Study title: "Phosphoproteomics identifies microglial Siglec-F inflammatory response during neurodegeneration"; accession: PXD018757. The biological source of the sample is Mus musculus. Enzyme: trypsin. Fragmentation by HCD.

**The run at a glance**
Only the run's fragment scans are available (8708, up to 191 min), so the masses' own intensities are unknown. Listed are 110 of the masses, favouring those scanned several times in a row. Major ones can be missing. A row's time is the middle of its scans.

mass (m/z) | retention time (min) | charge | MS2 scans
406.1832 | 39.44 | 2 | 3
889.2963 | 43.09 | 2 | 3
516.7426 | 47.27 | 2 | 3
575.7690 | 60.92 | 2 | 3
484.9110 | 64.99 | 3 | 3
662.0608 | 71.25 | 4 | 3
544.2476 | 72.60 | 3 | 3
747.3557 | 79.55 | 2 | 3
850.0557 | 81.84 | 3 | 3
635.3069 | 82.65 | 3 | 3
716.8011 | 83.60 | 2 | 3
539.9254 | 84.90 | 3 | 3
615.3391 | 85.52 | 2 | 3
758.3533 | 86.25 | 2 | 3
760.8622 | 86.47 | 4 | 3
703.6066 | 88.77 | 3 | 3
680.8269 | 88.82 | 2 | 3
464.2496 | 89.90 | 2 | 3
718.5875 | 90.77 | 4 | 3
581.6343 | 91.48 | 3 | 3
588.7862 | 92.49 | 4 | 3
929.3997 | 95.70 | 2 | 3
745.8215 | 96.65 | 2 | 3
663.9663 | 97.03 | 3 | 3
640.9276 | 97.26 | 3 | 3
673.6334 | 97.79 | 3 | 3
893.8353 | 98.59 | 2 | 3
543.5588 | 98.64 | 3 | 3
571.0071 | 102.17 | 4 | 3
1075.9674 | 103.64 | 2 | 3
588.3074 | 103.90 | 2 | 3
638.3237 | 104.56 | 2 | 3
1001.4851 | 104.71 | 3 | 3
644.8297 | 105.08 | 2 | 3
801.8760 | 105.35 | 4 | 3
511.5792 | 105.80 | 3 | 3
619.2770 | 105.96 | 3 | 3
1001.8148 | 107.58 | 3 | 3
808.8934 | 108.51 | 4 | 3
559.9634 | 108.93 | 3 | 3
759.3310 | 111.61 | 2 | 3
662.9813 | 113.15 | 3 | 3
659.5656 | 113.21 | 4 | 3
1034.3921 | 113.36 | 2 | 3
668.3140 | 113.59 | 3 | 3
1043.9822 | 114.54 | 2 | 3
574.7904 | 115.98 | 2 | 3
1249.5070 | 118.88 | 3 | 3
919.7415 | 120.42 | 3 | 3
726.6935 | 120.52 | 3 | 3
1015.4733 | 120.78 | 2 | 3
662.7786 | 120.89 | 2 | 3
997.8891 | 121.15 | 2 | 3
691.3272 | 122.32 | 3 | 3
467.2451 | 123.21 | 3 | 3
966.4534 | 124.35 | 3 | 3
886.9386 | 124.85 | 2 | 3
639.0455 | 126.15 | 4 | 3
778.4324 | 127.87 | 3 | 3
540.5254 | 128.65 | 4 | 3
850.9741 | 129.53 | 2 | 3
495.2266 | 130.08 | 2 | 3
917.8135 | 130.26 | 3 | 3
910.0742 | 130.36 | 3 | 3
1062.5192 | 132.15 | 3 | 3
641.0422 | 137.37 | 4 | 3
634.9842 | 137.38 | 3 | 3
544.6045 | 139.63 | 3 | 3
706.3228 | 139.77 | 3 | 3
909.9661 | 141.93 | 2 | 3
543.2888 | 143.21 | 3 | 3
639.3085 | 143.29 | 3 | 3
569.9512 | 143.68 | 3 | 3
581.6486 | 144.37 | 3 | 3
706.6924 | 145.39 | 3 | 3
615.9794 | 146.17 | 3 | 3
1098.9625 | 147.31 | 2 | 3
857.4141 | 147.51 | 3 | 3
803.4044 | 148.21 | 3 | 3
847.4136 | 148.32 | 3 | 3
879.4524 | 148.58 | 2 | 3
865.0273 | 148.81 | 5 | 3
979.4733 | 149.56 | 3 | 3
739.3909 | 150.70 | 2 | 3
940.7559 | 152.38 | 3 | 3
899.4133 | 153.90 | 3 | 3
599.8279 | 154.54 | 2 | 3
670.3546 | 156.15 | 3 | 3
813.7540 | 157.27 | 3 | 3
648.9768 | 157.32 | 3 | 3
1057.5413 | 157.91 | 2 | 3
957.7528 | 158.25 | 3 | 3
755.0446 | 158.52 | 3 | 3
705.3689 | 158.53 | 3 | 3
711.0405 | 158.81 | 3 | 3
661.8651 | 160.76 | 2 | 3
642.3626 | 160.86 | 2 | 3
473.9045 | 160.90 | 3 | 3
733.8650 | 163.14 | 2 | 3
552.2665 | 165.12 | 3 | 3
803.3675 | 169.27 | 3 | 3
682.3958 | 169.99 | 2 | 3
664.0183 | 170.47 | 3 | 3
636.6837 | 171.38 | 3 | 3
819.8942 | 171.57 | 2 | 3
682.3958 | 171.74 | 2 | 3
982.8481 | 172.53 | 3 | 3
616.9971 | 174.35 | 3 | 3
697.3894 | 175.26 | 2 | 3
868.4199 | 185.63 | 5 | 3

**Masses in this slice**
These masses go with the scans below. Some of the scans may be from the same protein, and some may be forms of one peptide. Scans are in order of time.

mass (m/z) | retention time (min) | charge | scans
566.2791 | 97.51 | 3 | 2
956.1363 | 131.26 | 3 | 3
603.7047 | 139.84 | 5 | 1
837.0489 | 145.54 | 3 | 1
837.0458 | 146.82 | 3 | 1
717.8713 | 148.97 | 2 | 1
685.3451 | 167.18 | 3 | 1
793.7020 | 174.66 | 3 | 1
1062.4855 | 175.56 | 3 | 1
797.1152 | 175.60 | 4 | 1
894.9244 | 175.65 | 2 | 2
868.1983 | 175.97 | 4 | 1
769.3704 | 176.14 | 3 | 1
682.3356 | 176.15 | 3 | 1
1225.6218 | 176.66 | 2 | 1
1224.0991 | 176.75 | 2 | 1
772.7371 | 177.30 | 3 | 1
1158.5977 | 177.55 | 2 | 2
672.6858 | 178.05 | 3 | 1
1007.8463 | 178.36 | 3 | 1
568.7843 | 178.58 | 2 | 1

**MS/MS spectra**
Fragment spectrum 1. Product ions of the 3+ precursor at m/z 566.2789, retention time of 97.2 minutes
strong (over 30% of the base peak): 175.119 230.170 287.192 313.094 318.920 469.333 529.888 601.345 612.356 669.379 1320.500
Assigned peaks: 175.119 = y1+, 601.345 = y5+, 287.192 = b1+, 612.356 = b4+, 669.379 = b5+, 469.333 = a3+, 230.170 = cleaved tag
First choice: (+229.16)-GPLDGSPY(+79.97)AQVQR (likely, 65%) / (+229.16)-GPLDGS(+79.97)PYAQVQR (long shot, 25%)
The doubt is over which residue is modified.
Protein: Tensin-2 (Tns2, Q8CGB6)

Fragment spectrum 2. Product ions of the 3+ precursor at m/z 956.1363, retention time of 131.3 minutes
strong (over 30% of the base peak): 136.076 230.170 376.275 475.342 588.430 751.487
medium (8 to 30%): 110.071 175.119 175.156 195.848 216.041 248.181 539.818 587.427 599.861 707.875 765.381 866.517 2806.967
Assigned peaks: 376.275 = y1+, 475.342 = y2+, 588.430 = y3+, 751.487 = y4+, 866.517 = y5+, 587.427 = b1+, 539.818 = b5++, 136.076 = imm. Y, 216.041 = imm. Y(ph), 230.170 = cleaved tag
First choice: (+229.16)-K(+229.16)VYNDGY(+79.97)DDDNYDYIVK(+229.16) (toss-up, 50%) / (+229.16)-K(+229.16)VYNDGYDDDNY(+79.97)DYIVK(+229.16) (toss-up, 40%)
The doubt is over which residue is modified.
Protein: Dual specificity tyrosine-phosphorylation-regulated kinase 1A (Dyrk1a, Q61214)

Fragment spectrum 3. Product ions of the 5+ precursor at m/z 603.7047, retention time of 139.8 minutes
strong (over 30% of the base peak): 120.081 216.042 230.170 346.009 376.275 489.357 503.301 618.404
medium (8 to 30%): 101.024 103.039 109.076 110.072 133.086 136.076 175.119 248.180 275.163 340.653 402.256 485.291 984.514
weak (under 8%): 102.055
Assigned peaks: 376.275 = y1+, 489.357 = y2+, 618.404 = y3+, 402.256 = b2+, 503.301 = b3+, 485.291 = b3-H2O+, 102.055 = imm. E, 136.076 = imm. Y, 216.042 = imm. Y(ph), 230.170 = cleaved tag
First choice: (+229.16)-ATTPPNQGRPDS(+79.97)PVY(+79.97)ANLQELK(+229.16) (toss-up, 55%)
Protein: Rho GTPase-activating protein 12 (Arhgap12, Q8C0D4), if the peptide is right

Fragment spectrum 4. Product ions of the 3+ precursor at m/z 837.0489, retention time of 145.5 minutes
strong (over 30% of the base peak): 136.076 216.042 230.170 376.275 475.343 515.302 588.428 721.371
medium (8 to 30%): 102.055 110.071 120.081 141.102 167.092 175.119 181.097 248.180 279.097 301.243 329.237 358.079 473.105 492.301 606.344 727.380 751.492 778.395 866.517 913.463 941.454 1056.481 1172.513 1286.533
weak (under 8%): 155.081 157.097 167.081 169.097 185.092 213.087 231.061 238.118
Assigned peaks: 376.275 = y1+, 475.343 = y2+, 588.428 = y3+, 751.492 = y4+, 866.517 = y5+, 329.237 = b1+, 492.301 = b2+, 606.344 = b3+, 721.371 = b4+, 778.395 = b5+, 941.454 = b6+, 1056.481 = b7+, 1286.533 = b9+, 301.243 = a1+, 913.463 = a6+, 231.061 = internal DD, 279.097 = internal YD, 358.079 = internal NY(+79.97), 473.105 = internal DNY(+79.97), 136.076 = imm. Y, 216.042 = imm. Y(ph), 230.170 = cleaved tag
First choice: (+229.16)-VYNDGYDDDNY(+79.97)DYIVK(+229.16) (near certain, 99%)
Protein: Dual specificity tyrosine-phosphorylation-regulated kinase 1A (Dyrk1a, Q61214)

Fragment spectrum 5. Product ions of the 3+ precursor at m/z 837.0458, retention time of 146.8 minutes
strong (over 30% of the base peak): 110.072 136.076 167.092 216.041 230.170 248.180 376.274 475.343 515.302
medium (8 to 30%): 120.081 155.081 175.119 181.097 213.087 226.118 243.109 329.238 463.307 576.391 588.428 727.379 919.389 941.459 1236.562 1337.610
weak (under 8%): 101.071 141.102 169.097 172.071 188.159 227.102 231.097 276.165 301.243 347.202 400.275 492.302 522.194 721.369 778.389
Same precursor as scan 4. A modification may sit on another residue here, which would move the fragments between the two sites. Shared peaks include scan 4's b1+, b2+, b4+, b5+, b6+, y1+, y2+ and y3+.
Assigned peaks: 376.274 = y1+, 475.343 = y2+, 588.428 = y3+, 329.238 = b1+, 492.302 = b2+, 721.369 = b4+, 778.389 = b5+, 941.459 = b6+, 301.243 = a1+, 136.076 = imm. Y, 216.041 = imm. Y(ph), 230.170 = cleaved tag
First choice: (+229.16)-VYNDGYDDDNYDY(+79.97)IVK(+229.16) (toss-up, 60%) / (+229.16)-VYNDGYDDDNY(+79.97)DYIVK(+229.16) (long shot, 30%) / (+229.16)-VYNDGY(+79.97)DDDNYDYIVK(+229.16) (long shot, 5%)
The doubt is over which residue is modified.
Protein: Dual specificity tyrosine-phosphorylation-regulated kinase 1A (Dyrk1a, Q61214)

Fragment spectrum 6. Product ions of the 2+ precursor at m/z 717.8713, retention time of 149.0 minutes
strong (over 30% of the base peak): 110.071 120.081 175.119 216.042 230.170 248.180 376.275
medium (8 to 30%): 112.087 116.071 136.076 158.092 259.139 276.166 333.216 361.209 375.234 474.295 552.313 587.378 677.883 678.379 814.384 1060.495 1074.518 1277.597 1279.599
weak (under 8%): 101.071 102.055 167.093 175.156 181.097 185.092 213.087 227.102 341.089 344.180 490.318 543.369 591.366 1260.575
Assigned peaks: 175.119 = y1+, 276.166 = y2+, 375.234 = y3+, 1074.518 = y8+, 361.209 = b1+, 474.295 = b2+, 587.378 = b3+, 1060.495 = b6+, 158.092 = y1-NH3+, 259.139 = y2-NH3+, 333.216 = a1+, 102.055 = imm. E, 112.087 = imm. R-NH3, 136.076 = imm. Y, 216.042 = imm. Y(ph), 230.170 = cleaved tag
First choice: (+229.16)-MLLY(+79.97)TEVTR (very likely, 95%)
Protein: Rab GDP dissociation inhibitor alpha (Gdi1, P50396)

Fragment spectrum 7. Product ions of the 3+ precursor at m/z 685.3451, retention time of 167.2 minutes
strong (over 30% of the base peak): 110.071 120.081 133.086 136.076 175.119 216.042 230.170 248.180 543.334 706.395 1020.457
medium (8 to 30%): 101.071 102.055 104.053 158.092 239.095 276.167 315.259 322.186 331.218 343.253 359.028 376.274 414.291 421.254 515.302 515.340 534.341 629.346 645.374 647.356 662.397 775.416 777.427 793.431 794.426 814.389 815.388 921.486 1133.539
Assigned peaks: 175.119 = y1+, 322.186 = y2+, 421.254 = y3+, 534.341 = y4+, 662.397 = y5+, 777.427 = y6+, 1020.457 = y7+, 1133.539 = y8+, 343.253 = b1+, 414.291 = b2+, 543.334 = b3+, 706.395 = b4+, 793.431 = b5+, 921.486 = b6+, 158.092 = y1-NH3+, 645.374 = y5-NH3+, 775.416 = b5-H2O+, 315.259 = a1+, 515.340 = a3+, 101.071 = imm. Q, 102.055 = imm. E, 120.081 = imm. F, 136.076 = imm. Y, 216.042 = imm. Y(ph), 230.170 = cleaved tag
First choice: (+229.16)-IAEYSQLY(+79.97)DQIVFR (near certain, 99%)
Protein: Pleckstrin homology domain containing, family G (with RhoGef domain) member 1 (Plekhg1, A0A5F8MPP0)

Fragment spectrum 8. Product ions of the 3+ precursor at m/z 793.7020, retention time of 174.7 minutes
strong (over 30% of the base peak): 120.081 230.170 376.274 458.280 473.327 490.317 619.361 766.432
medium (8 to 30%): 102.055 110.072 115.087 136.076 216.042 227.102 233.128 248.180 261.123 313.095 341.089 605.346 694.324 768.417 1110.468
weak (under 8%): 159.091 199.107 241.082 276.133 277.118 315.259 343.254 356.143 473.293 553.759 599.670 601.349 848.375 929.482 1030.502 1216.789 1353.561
Assigned peaks: 376.274 = y1+, 490.317 = y2+, 619.361 = y3+, 766.432 = y4+, 929.482 = y5+, 343.254 = b1+, 458.280 = b2+, 605.346 = b3+, 848.375 = b4+, 1110.468 = b6+, 1353.561 = b8+, 473.293 = y2-NH3+, 601.349 = y3-H2O+, 315.259 = a1+, 233.128 = internal PY-CO, 261.123 = internal PY, 277.118 = internal FE, 102.055 = imm. E, 120.081 = imm. F, 136.076 = imm. Y, 216.042 = imm. Y(ph), 230.170 = cleaved tag
First choice: (+229.16)-IDFY(+79.97)FDENPYFENK(+229.16) (very likely, 95%)
Protein: Protein SET (Set, Q9EQU5)

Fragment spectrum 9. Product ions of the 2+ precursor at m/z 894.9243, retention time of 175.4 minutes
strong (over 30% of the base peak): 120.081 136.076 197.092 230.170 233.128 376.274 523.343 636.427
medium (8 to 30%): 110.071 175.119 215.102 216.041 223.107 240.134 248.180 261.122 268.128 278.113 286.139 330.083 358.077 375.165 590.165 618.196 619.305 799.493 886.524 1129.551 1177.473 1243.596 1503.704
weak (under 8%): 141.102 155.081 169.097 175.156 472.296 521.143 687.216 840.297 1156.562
Assigned peaks: 376.274 = y1+, 523.343 = y2+, 636.427 = y3+, 799.493 = y4+, 886.524 = y5+, 1129.551 = y6+, 1243.596 = y7+, 1503.704 = y9+, 215.102 = b2+, 286.139 = b3+, 197.092 = b2-H2O+, 268.128 = b3-H2O+, 141.102 = internal AP-CO, 169.097 = internal AP, 233.128 = internal PY-CO, 261.122 = internal PY, 278.113 = internal YN, 330.083 = internal NY(+79.97)-CO, 358.077 = internal NY(+79.97), 375.165 = internal PYN, 521.143 = internal YNY(+79.97), 618.196 = internal PYNY(+79.97), 120.081 = imm. F, 136.076 = imm. Y, 216.041 = imm. Y(ph), 230.170 = cleaved tag
First choice: (+42.01)-ATAPYNY(+79.97)SYIFK(+229.16) (near certain, 99%)
Protein: Ras-related protein Rab-14 (Rab14, Q91V41)

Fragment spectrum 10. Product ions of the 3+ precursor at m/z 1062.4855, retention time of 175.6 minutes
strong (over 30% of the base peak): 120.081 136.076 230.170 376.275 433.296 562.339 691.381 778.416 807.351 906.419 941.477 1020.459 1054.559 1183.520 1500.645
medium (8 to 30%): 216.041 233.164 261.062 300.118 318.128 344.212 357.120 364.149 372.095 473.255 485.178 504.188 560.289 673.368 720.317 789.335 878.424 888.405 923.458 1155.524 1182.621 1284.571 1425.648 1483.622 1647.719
Assigned peaks: 376.275 = y1+, 433.296 = y2+, 562.339 = y3+, 691.381 = y4+, 778.416 = y5+, 941.477 = y6+, 1054.559 = y7+, 1182.621 = y8+, 1425.648 = y9+, 344.212 = b1+, 473.255 = b2+, 560.289 = b3+, 720.317 = b4+, 807.351 = b5+, 906.419 = b6+, 1020.459 = b7+, 1183.520 = b8+, 1284.571 = b9+, 1500.645 = b11+, 1647.719 = b12+, 673.368 = y4-H2O+, 923.458 = y6-H2O+, 789.335 = b5-H2O+, 888.405 = b6-H2O+, 1483.622 = b11-NH3+, 878.424 = a6+, 1155.524 = a8+, 300.118 = internal TTD-H2O, 318.128 = internal TTD, 357.120 = internal IY(+79.97), 364.149 = internal TDF, 372.095 = internal Y(+79.97)Q, 485.178 = internal IY(+79.97)Q, 504.188 = internal FIY(+79.97), 120.081 = imm. F, 136.076 = imm. Y, 216.041 = imm. Y(ph), 230.170 = cleaved tag
First choice: (+229.16)-NESC(+57.02)SVNYTTDFIY(+79.97)QLYSEEGK(+229.16) (near certain, 99%)
Protein: ATP-dependent 6-phosphofructokinase, platelet type (Pfkp, Q9WUA3)

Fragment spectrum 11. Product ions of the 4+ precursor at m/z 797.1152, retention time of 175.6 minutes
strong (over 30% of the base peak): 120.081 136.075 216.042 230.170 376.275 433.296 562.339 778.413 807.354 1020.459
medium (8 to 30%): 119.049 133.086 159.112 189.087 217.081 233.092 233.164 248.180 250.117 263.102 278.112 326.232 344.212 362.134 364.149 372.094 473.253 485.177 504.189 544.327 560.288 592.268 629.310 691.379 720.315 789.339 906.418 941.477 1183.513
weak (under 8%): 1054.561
Same neutral mass as scan 10, in a different charge state and at about the same time. The peaks in common include scan 10's b8+, y1+, y2+, y3+, y4+, y5+, y6+ and y7+.
Assigned peaks: 376.275 = y1+, 433.296 = y2+, 562.339 = y3+, 691.379 = y4+, 778.413 = y5+, 941.477 = y6+, 1054.561 = y7+, 344.212 = b1+, 473.253 = b2+, 560.288 = b3+, 720.315 = b4+, 807.354 = b5+, 906.418 = b6+, 1020.459 = b7+, 1183.513 = b8+, 544.327 = y3-H2O+, 789.339 = b5-H2O+, 189.087 = internal ES-CO, 217.081 = internal ES, 250.117 = internal NY-CO, 263.102 = internal DF, 278.112 = internal NY, 364.149 = internal TDF, 372.094 = internal Y(+79.97)Q, 485.177 = internal IY(+79.97)Q, 504.189 = internal FIY(+79.97), 120.081 = imm. F, 136.075 = imm. Y, 216.042 = imm. Y(ph), 230.170 = cleaved tag
First choice: (+229.16)-NESC(+57.02)SVNYTTDFIY(+79.97)QLYSEEGK(+229.16) (likely, 65%) / (+229.16)-NESC(+57.02)SVNYTT(+79.97)DFIYQLYSEEGK(+229.16) (long shot, 25%) / (+229.16)-NESC(+57.02)SVNYT(+79.97)TDFIYQLYSEEGK(+229.16) (long shot, 10%)
The doubt is over which residue is modified.
Protein: ATP-dependent 6-phosphofructokinase, platelet type (Pfkp, Q9WUA3)

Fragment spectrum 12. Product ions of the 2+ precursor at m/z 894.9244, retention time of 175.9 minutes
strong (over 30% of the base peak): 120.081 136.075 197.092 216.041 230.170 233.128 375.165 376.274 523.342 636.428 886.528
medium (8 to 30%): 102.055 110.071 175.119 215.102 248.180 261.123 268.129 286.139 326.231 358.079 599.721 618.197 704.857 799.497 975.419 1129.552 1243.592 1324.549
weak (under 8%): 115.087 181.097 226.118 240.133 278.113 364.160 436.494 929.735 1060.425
Same precursor as scan 9. Shared peaks include scan 9's b2+, b3+, y1+, y2+, y3+, y5+, y6+ and y7+.
Assigned peaks: 376.274 = y1+, 523.342 = y2+, 636.428 = y3+, 886.528 = y5+, 1129.552 = y6+, 1243.592 = y7+, 215.102 = b2+, 286.139 = b3+, 197.092 = b2-H2O+, 268.129 = b3-H2O+, 233.128 = internal PY-CO, 261.123 = internal PY, 278.113 = internal YN, 358.079 = internal NY(+79.97), 375.165 = internal PYN, 618.197 = internal PYNY(+79.97), 120.081 = imm. F, 136.075 = imm. Y, 216.041 = imm. Y(ph), 230.170 = cleaved tag
First choice: (+42.01)-ATAPYNY(+79.97)SYIFK(+229.16) (near certain, 99%)
Protein: Ras-related protein Rab-14 (Rab14, Q91V41)

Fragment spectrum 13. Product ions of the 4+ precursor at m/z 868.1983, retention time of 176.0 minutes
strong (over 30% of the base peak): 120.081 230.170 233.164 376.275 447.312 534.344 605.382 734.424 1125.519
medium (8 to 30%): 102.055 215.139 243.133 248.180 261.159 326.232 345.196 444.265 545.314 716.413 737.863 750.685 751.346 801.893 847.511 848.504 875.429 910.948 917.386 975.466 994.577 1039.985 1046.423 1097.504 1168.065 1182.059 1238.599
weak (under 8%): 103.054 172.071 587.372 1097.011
Assigned peaks: 376.275 = y1+, 447.312 = y2+, 534.344 = y3+, 605.382 = y4+, 734.424 = y5+, 847.511 = y6+, 994.577 = y7+, 345.196 = b1+, 444.265 = b2+, 545.314 = b3+, 917.386 = b5+, 1046.423 = b6+, 737.863 = b8++, 801.893 = b9++, 875.429 = b10++, 910.948 = b11++, 975.466 = b12++, 1039.985 = b13++, 1097.011 = b14++, 1125.519 = b15++, 1182.059 = b16++, 1238.599 = b17++, 587.372 = y4-H2O+, 716.413 = y5-H2O+, 172.071 = internal NG, 215.139 = internal LE-CO, 233.164 = internal LF-CO, 243.133 = internal LE, 261.159 = internal LF, 102.055 = imm. E, 120.081 = imm. F, 230.170 = cleaved tag, 1097.504 = b14++ isotope
First choice: (+229.16)-DVTY(+79.97)EEAK(+229.16)QFAEENGLLFLEASAK(+229.16) (near certain, 99%)
Protein: Ras-related protein Rab-14 (Rab14, Q91V41)

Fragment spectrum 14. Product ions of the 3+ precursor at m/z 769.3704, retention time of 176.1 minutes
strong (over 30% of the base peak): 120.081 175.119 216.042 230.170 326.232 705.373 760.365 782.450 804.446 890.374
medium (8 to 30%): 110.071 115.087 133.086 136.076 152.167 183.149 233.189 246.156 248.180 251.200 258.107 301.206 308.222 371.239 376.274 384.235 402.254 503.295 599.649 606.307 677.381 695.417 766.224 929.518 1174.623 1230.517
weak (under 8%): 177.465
Assigned peaks: 175.119 = y1+, 371.239 = y3+, 695.417 = y6+, 782.450 = y7+, 929.518 = y8+, 301.206 = b1+, 402.254 = b2+, 760.365 = b5+, 1230.517 = b8+, 120.081 = imm. F, 136.076 = imm. Y, 216.042 = imm. Y(ph), 230.170 = cleaved tag
First choice: (+229.16)-ATENDIY(+79.97)NFFSPLNPVR (near certain, 99%)
Protein: Heterogeneous nuclear ribonucleoprotein H (Hnrnph1, O35737) (or a close relative)

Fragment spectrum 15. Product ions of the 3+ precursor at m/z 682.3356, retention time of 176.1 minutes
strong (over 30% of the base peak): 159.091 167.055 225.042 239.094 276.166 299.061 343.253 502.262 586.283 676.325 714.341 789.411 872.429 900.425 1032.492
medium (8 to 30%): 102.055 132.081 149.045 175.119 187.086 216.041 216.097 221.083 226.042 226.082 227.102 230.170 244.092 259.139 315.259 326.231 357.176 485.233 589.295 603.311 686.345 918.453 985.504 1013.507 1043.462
Assigned peaks: 175.119 = y1+, 276.166 = y2+, 502.262 = y4+, 589.295 = y5+, 676.325 = y6+, 789.411 = y7+, 918.453 = y8+, 1032.492 = y9+, 343.253 = b1+, 586.283 = b2+, 714.341 = b3+, 900.425 = b4+, 1013.507 = b5+, 259.139 = y2-NH3+, 485.233 = y4-NH3+, 315.259 = a1+, 686.345 = a3+, 872.429 = a4+, 985.504 = a5+, 216.097 = internal NE-CO, 226.082 = internal NE-H2O, 227.102 = internal PE, 244.092 = internal NE, 357.176 = internal INE, 102.055 = imm. E, 159.091 = imm. W, 216.041 = imm. Y(ph), 230.170 = cleaved tag
First choice: (+229.16)-IY(+79.97)QWINELSSPETR (near certain, 99%)
Protein: CCR4-NOT transcription complex subunit 9 (Cnot9, Q9JKY0)

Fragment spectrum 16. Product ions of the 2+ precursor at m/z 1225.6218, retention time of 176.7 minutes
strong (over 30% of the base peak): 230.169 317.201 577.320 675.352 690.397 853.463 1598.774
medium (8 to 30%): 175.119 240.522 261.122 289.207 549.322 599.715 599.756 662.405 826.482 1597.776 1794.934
Assigned peaks: 175.119 = y1+, 675.352 = y6+, 1597.776 = y14+, 317.201 = b1+, 577.320 = b3+, 690.397 = b4+, 853.463 = b5+, 289.207 = a1+, 549.322 = a3+, 662.405 = a4+, 261.122 = internal PY, 230.169 = cleaved tag
First choice: (+229.16)-SPYLYPLY(+79.97)GLGELPQGFAR (very likely, 90%)
Protein: Rab GDP dissociation inhibitor alpha (Gdi1, P50396) (or a close relative)

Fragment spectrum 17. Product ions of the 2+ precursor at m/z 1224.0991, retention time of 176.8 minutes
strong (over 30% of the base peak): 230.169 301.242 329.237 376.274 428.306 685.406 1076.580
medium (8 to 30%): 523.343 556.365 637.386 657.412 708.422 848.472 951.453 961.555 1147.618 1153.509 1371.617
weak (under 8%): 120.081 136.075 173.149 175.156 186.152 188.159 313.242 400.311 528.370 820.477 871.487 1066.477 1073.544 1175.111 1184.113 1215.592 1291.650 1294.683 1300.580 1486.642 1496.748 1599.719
Assigned peaks: 376.274 = y1+, 523.343 = y2+, 637.386 = y3+, 708.422 = y4+, 951.453 = y5+, 1066.477 = y6+, 1153.509 = y7+, 1300.580 = y8+, 1371.617 = y9+, 1486.642 = y10+, 1599.719 = y11+, 329.237 = b1+, 428.306 = b2+, 556.365 = b3+, 685.406 = b4+, 848.472 = b5+, 961.555 = b6+, 1076.580 = b7+, 1147.618 = b8+, 1294.683 = b9+, 1496.748 = b11+, 301.242 = a1+, 400.311 = a2+, 528.370 = a3+, 657.412 = a4+, 820.477 = a5+, 1175.111 = prec-H3PO4++, 1215.592 = prec-NH3++, 120.081 = imm. F, 136.075 = imm. Y, 230.169 = cleaved tag
First choice: (+229.16)-VVQEYIDAFSDY(+79.97)ANFK(+229.16) (near certain, 99%)
Protein: Receptor-type tyrosine-protein phosphatase alpha (Ptpra, P18052)

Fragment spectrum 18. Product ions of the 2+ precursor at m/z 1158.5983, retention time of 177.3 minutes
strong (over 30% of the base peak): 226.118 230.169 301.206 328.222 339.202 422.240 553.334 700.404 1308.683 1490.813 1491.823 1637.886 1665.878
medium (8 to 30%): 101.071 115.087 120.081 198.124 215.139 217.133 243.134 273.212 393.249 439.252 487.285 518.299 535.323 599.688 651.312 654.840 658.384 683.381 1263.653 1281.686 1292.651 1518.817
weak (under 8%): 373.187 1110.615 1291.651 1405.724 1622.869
Assigned peaks: 651.312 = y5+, 301.206 = b1+, 487.285 = b2+, 700.404 = b4+, 1308.683 = b10+, 654.840 = b10++, 1405.724 = b11+, 1518.817 = b12+, 1665.878 = b13+, 215.139 = y2-H3PO4+, 328.222 = y3-H3PO4+, 553.334 = y5-H3PO4+, 683.381 = b4-NH3+, 1291.651 = b10-NH3+, 273.212 = a1+, 1490.813 = a12+, 1637.886 = a13+, 198.124 = internal PQ-CO, 226.118 = internal PQ, 339.202 = internal PQL, 373.187 = internal FPQ, 101.071 = imm. Q, 120.081 = imm. F, 230.169 = cleaved tag, 1292.651 = b10-NH3+ isotope, 1491.823 = a12+ isotope
First choice: (+229.16)-AWGRPWGPGNPIFPQLT(+79.97)L (near certain, 99%)
Protein: Probable G-protein coupled receptor 162 (Gpr162, Q3UN16)

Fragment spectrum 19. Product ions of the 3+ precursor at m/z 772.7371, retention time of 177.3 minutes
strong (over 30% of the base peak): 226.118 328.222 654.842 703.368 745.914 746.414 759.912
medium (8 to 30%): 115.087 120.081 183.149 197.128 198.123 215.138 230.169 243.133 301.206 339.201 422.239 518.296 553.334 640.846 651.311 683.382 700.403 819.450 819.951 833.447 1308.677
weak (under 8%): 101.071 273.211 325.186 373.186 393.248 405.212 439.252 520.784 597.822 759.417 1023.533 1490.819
The same neutral mass as scan 18, in a different charge state and at about the same time. Recurring here: scan 18's b1+, b4+, b10+, b10++ and y5+.
Assigned peaks: 651.311 = y5+, 301.206 = b1+, 700.403 = b4+, 520.784 = b7++, 597.822 = b9++, 1308.677 = b10+, 654.842 = b10++, 703.368 = b11++, 759.912 = b12++, 833.447 = b13++, 215.138 = y2-H3PO4+, 328.222 = y3-H3PO4+, 553.334 = y5-H3PO4+, 683.382 = b4-NH3+, 1023.533 = b7-NH3+, 273.211 = a1+, 198.123 = internal PQ-CO, 226.118 = internal PQ, 325.186 = internal NPI, 339.201 = internal PQL, 373.186 = internal FPQ, 101.071 = imm. Q, 120.081 = imm. F, 230.169 = cleaved tag
First choice: (+229.16)-AWGRPWGPGNPIFPQLT(+79.97)L (near certain, 99%)
Protein: Probable G-protein coupled receptor 162 (Gpr162, Q3UN16)

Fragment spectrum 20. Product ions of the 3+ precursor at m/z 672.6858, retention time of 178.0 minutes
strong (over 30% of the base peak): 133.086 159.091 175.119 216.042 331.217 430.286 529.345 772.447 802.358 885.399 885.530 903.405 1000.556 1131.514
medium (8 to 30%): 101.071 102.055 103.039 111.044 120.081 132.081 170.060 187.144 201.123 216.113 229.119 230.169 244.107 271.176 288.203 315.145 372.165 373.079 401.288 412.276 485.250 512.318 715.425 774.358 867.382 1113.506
Assigned peaks: 175.119 = y1+, 288.203 = y2+, 401.288 = y3+, 529.345 = y4+, 715.425 = y5+, 772.447 = y6+, 885.530 = y7+, 1000.556 = y8+, 331.217 = b1+, 430.286 = b2+, 802.358 = b4+, 903.405 = b5+, 1131.514 = b7+, 271.176 = y2-NH3+, 512.318 = y4-NH3+, 412.276 = b2-H2O+, 885.399 = b5-H2O+, 1113.506 = b7-H2O+, 774.358 = a4+, 201.123 = internal LD-CO, 216.113 = internal GW-CO, 229.119 = internal LD, 244.107 = internal GW, 315.145 = internal WQ, 372.165 = internal GWQ, 373.079 = internal Y(+79.97)E, 485.250 = internal IGWQ, 101.071 = imm. Q, 102.055 = imm. E, 159.091 = imm. W, 216.042 = imm. Y(ph), 230.169 = cleaved tag
First choice: (+229.16)-TVY(+79.97)ETLDIGWQLLR (near certain, 99%)
Protein: V-type proton ATPase subunit B, brain isoform (Atp6v1b2, P62814)

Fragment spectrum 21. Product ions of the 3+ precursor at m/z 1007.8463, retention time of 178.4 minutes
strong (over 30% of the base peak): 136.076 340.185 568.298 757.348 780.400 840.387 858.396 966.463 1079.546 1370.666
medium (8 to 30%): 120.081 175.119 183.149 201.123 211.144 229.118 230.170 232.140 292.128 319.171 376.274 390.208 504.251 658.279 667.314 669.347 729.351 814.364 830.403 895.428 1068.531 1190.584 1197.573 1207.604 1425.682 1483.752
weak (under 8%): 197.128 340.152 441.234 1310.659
Assigned peaks: 175.119 = y1+, 232.140 = y2+, 319.171 = y3+, 390.208 = y4+, 504.251 = y5+, 667.314 = y6+, 780.400 = y7+, 895.428 = y8+, 966.463 = y9+, 1079.546 = y10+, 1207.604 = y11+, 1370.666 = y12+, 1483.752 = y13+, 658.279 = b3+, 757.348 = b4+, 858.396 = b5+, 1068.531 = b7+, 1197.573 = b8+, 1310.659 = b9+, 1425.682 = b10+, 1190.584 = y11-NH3+, 840.387 = b5-H2O+, 729.351 = a4+, 830.403 = a5+, 183.149 = internal PL-CO, 201.123 = internal VT, 211.144 = internal PL, 229.118 = internal ID, 292.128 = internal YQ, 340.185 = internal PLE, 441.234 = internal TPLE, 568.298 = internal PLEID, 136.076 = imm. Y, 230.170 = cleaved tag
First choice: (+229.16)-Y(+79.97)GQVTPLEIDILYQLADLYNASGR (near certain, 99%)
Protein: Electrogenic aspartate/glutamate antiporter SLC25A12, mitochondrial (Slc25a12, Q8BH59)

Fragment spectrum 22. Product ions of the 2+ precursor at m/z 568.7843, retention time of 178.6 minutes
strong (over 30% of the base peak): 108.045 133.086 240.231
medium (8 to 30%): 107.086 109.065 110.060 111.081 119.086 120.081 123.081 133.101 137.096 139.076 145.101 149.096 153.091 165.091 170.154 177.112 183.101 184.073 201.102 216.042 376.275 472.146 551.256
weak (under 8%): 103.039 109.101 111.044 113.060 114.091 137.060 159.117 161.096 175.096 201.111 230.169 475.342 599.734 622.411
Assigned peaks: nothing assigned
First choice: no confident match

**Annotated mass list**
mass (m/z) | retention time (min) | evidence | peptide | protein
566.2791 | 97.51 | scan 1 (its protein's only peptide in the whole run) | (+229.16)-GPLDGSPY(+79.97)AQVQR (site uncertain) | Tns2 (rests on one peptide)
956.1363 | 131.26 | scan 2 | (+229.16)-K(+229.16)VYNDGY(+79.97)DDDNYDYIVK(+229.16) (site uncertain) | Dyrk1a
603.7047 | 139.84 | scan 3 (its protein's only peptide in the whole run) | (+229.16)-ATTPPNQGRPDS(+79.97)PVY(+79.97)ANLQELK(+229.16) (uncertain) | Arhgap12, if the peptide is right (rests on one peptide)
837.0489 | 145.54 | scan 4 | (+229.16)-VYNDGYDDDNY(+79.97)DYIVK(+229.16) | Dyrk1a
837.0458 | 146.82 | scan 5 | (+229.16)-VYNDGYDDDNYDY(+79.97)IVK(+229.16) (site uncertain) | Dyrk1a
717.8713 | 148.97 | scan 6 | (+229.16)-MLLY(+79.97)TEVTR | Gdi1
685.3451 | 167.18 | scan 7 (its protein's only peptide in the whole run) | (+229.16)-IAEYSQLY(+79.97)DQIVFR | Plekhg1 (rests on one peptide)
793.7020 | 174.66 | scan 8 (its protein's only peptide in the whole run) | (+229.16)-IDFY(+79.97)FDENPYFENK(+229.16) | Set (rests on one peptide)
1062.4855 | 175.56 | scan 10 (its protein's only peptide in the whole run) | (+229.16)-NESC(+57.02)SVNYTTDFIY(+79.97)QLYSEEGK(+229.16) | Pfkp (rests on one peptide)
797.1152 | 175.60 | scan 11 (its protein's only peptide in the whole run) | (+229.16)-NESC(+57.02)SVNYTTDFIY(+79.97)QLYSEEGK(+229.16) (site uncertain) | Pfkp (rests on one peptide)
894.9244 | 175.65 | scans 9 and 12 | (+42.01)-ATAPYNY(+79.97)SYIFK(+229.16) | Rab14
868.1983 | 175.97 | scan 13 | (+229.16)-DVTY(+79.97)EEAK(+229.16)QFAEENGLLFLEASAK(+229.16) | Rab14
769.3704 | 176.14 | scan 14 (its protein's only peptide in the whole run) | (+229.16)-ATENDIY(+79.97)NFFSPLNPVR | Hnrnph1 (or a close relative) (rests on one peptide)
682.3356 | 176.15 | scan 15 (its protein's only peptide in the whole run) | (+229.16)-IY(+79.97)QWINELSSPETR | Cnot9 (rests on one peptide)
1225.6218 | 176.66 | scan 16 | (+229.16)-SPYLYPLY(+79.97)GLGELPQGFAR | Gdi1 (or a close relative)
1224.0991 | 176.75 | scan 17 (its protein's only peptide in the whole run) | (+229.16)-VVQEYIDAFSDY(+79.97)ANFK(+229.16) | Ptpra (rests on one peptide)
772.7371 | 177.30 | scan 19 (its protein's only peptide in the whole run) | (+229.16)-AWGRPWGPGNPIFPQLT(+79.97)L | Gpr162 (rests on one peptide)
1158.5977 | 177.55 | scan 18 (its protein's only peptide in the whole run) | (+229.16)-AWGRPWGPGNPIFPQLT(+79.97)L | Gpr162 (rests on one peptide)
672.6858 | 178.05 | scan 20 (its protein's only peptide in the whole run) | (+229.16)-TVY(+79.97)ETLDIGWQLLR | Atp6v1b2 (rests on one peptide)
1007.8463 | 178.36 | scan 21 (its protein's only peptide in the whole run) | (+229.16)-Y(+79.97)GQVTPLEIDILYQLADLYNASGR | Slc25a12 (rests on one peptide)
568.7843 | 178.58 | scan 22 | not assigned | -

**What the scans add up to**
- Scans 2, 4 and 5: 2 peptides of Dual specificity tyrosine-phosphorylation-regulated kinase 1A (Dyrk1a, Q61214). These scans cover residues 134-150 of its 763 residues.
- Scans 6 and 16: 2 peptides of Rab GDP dissociation inhibitor alpha (Gdi1, P50396). These scans cover residues 90-98 and 222-240 of its 447 residues. 1 of the peptides could also come from a close relative.
- Scans 9, 12 and 13: 2 peptides of Ras-related protein Rab-14 (Rab14, Q91V41). These scans cover residues 2-13 and 133-156 of its 215 residues.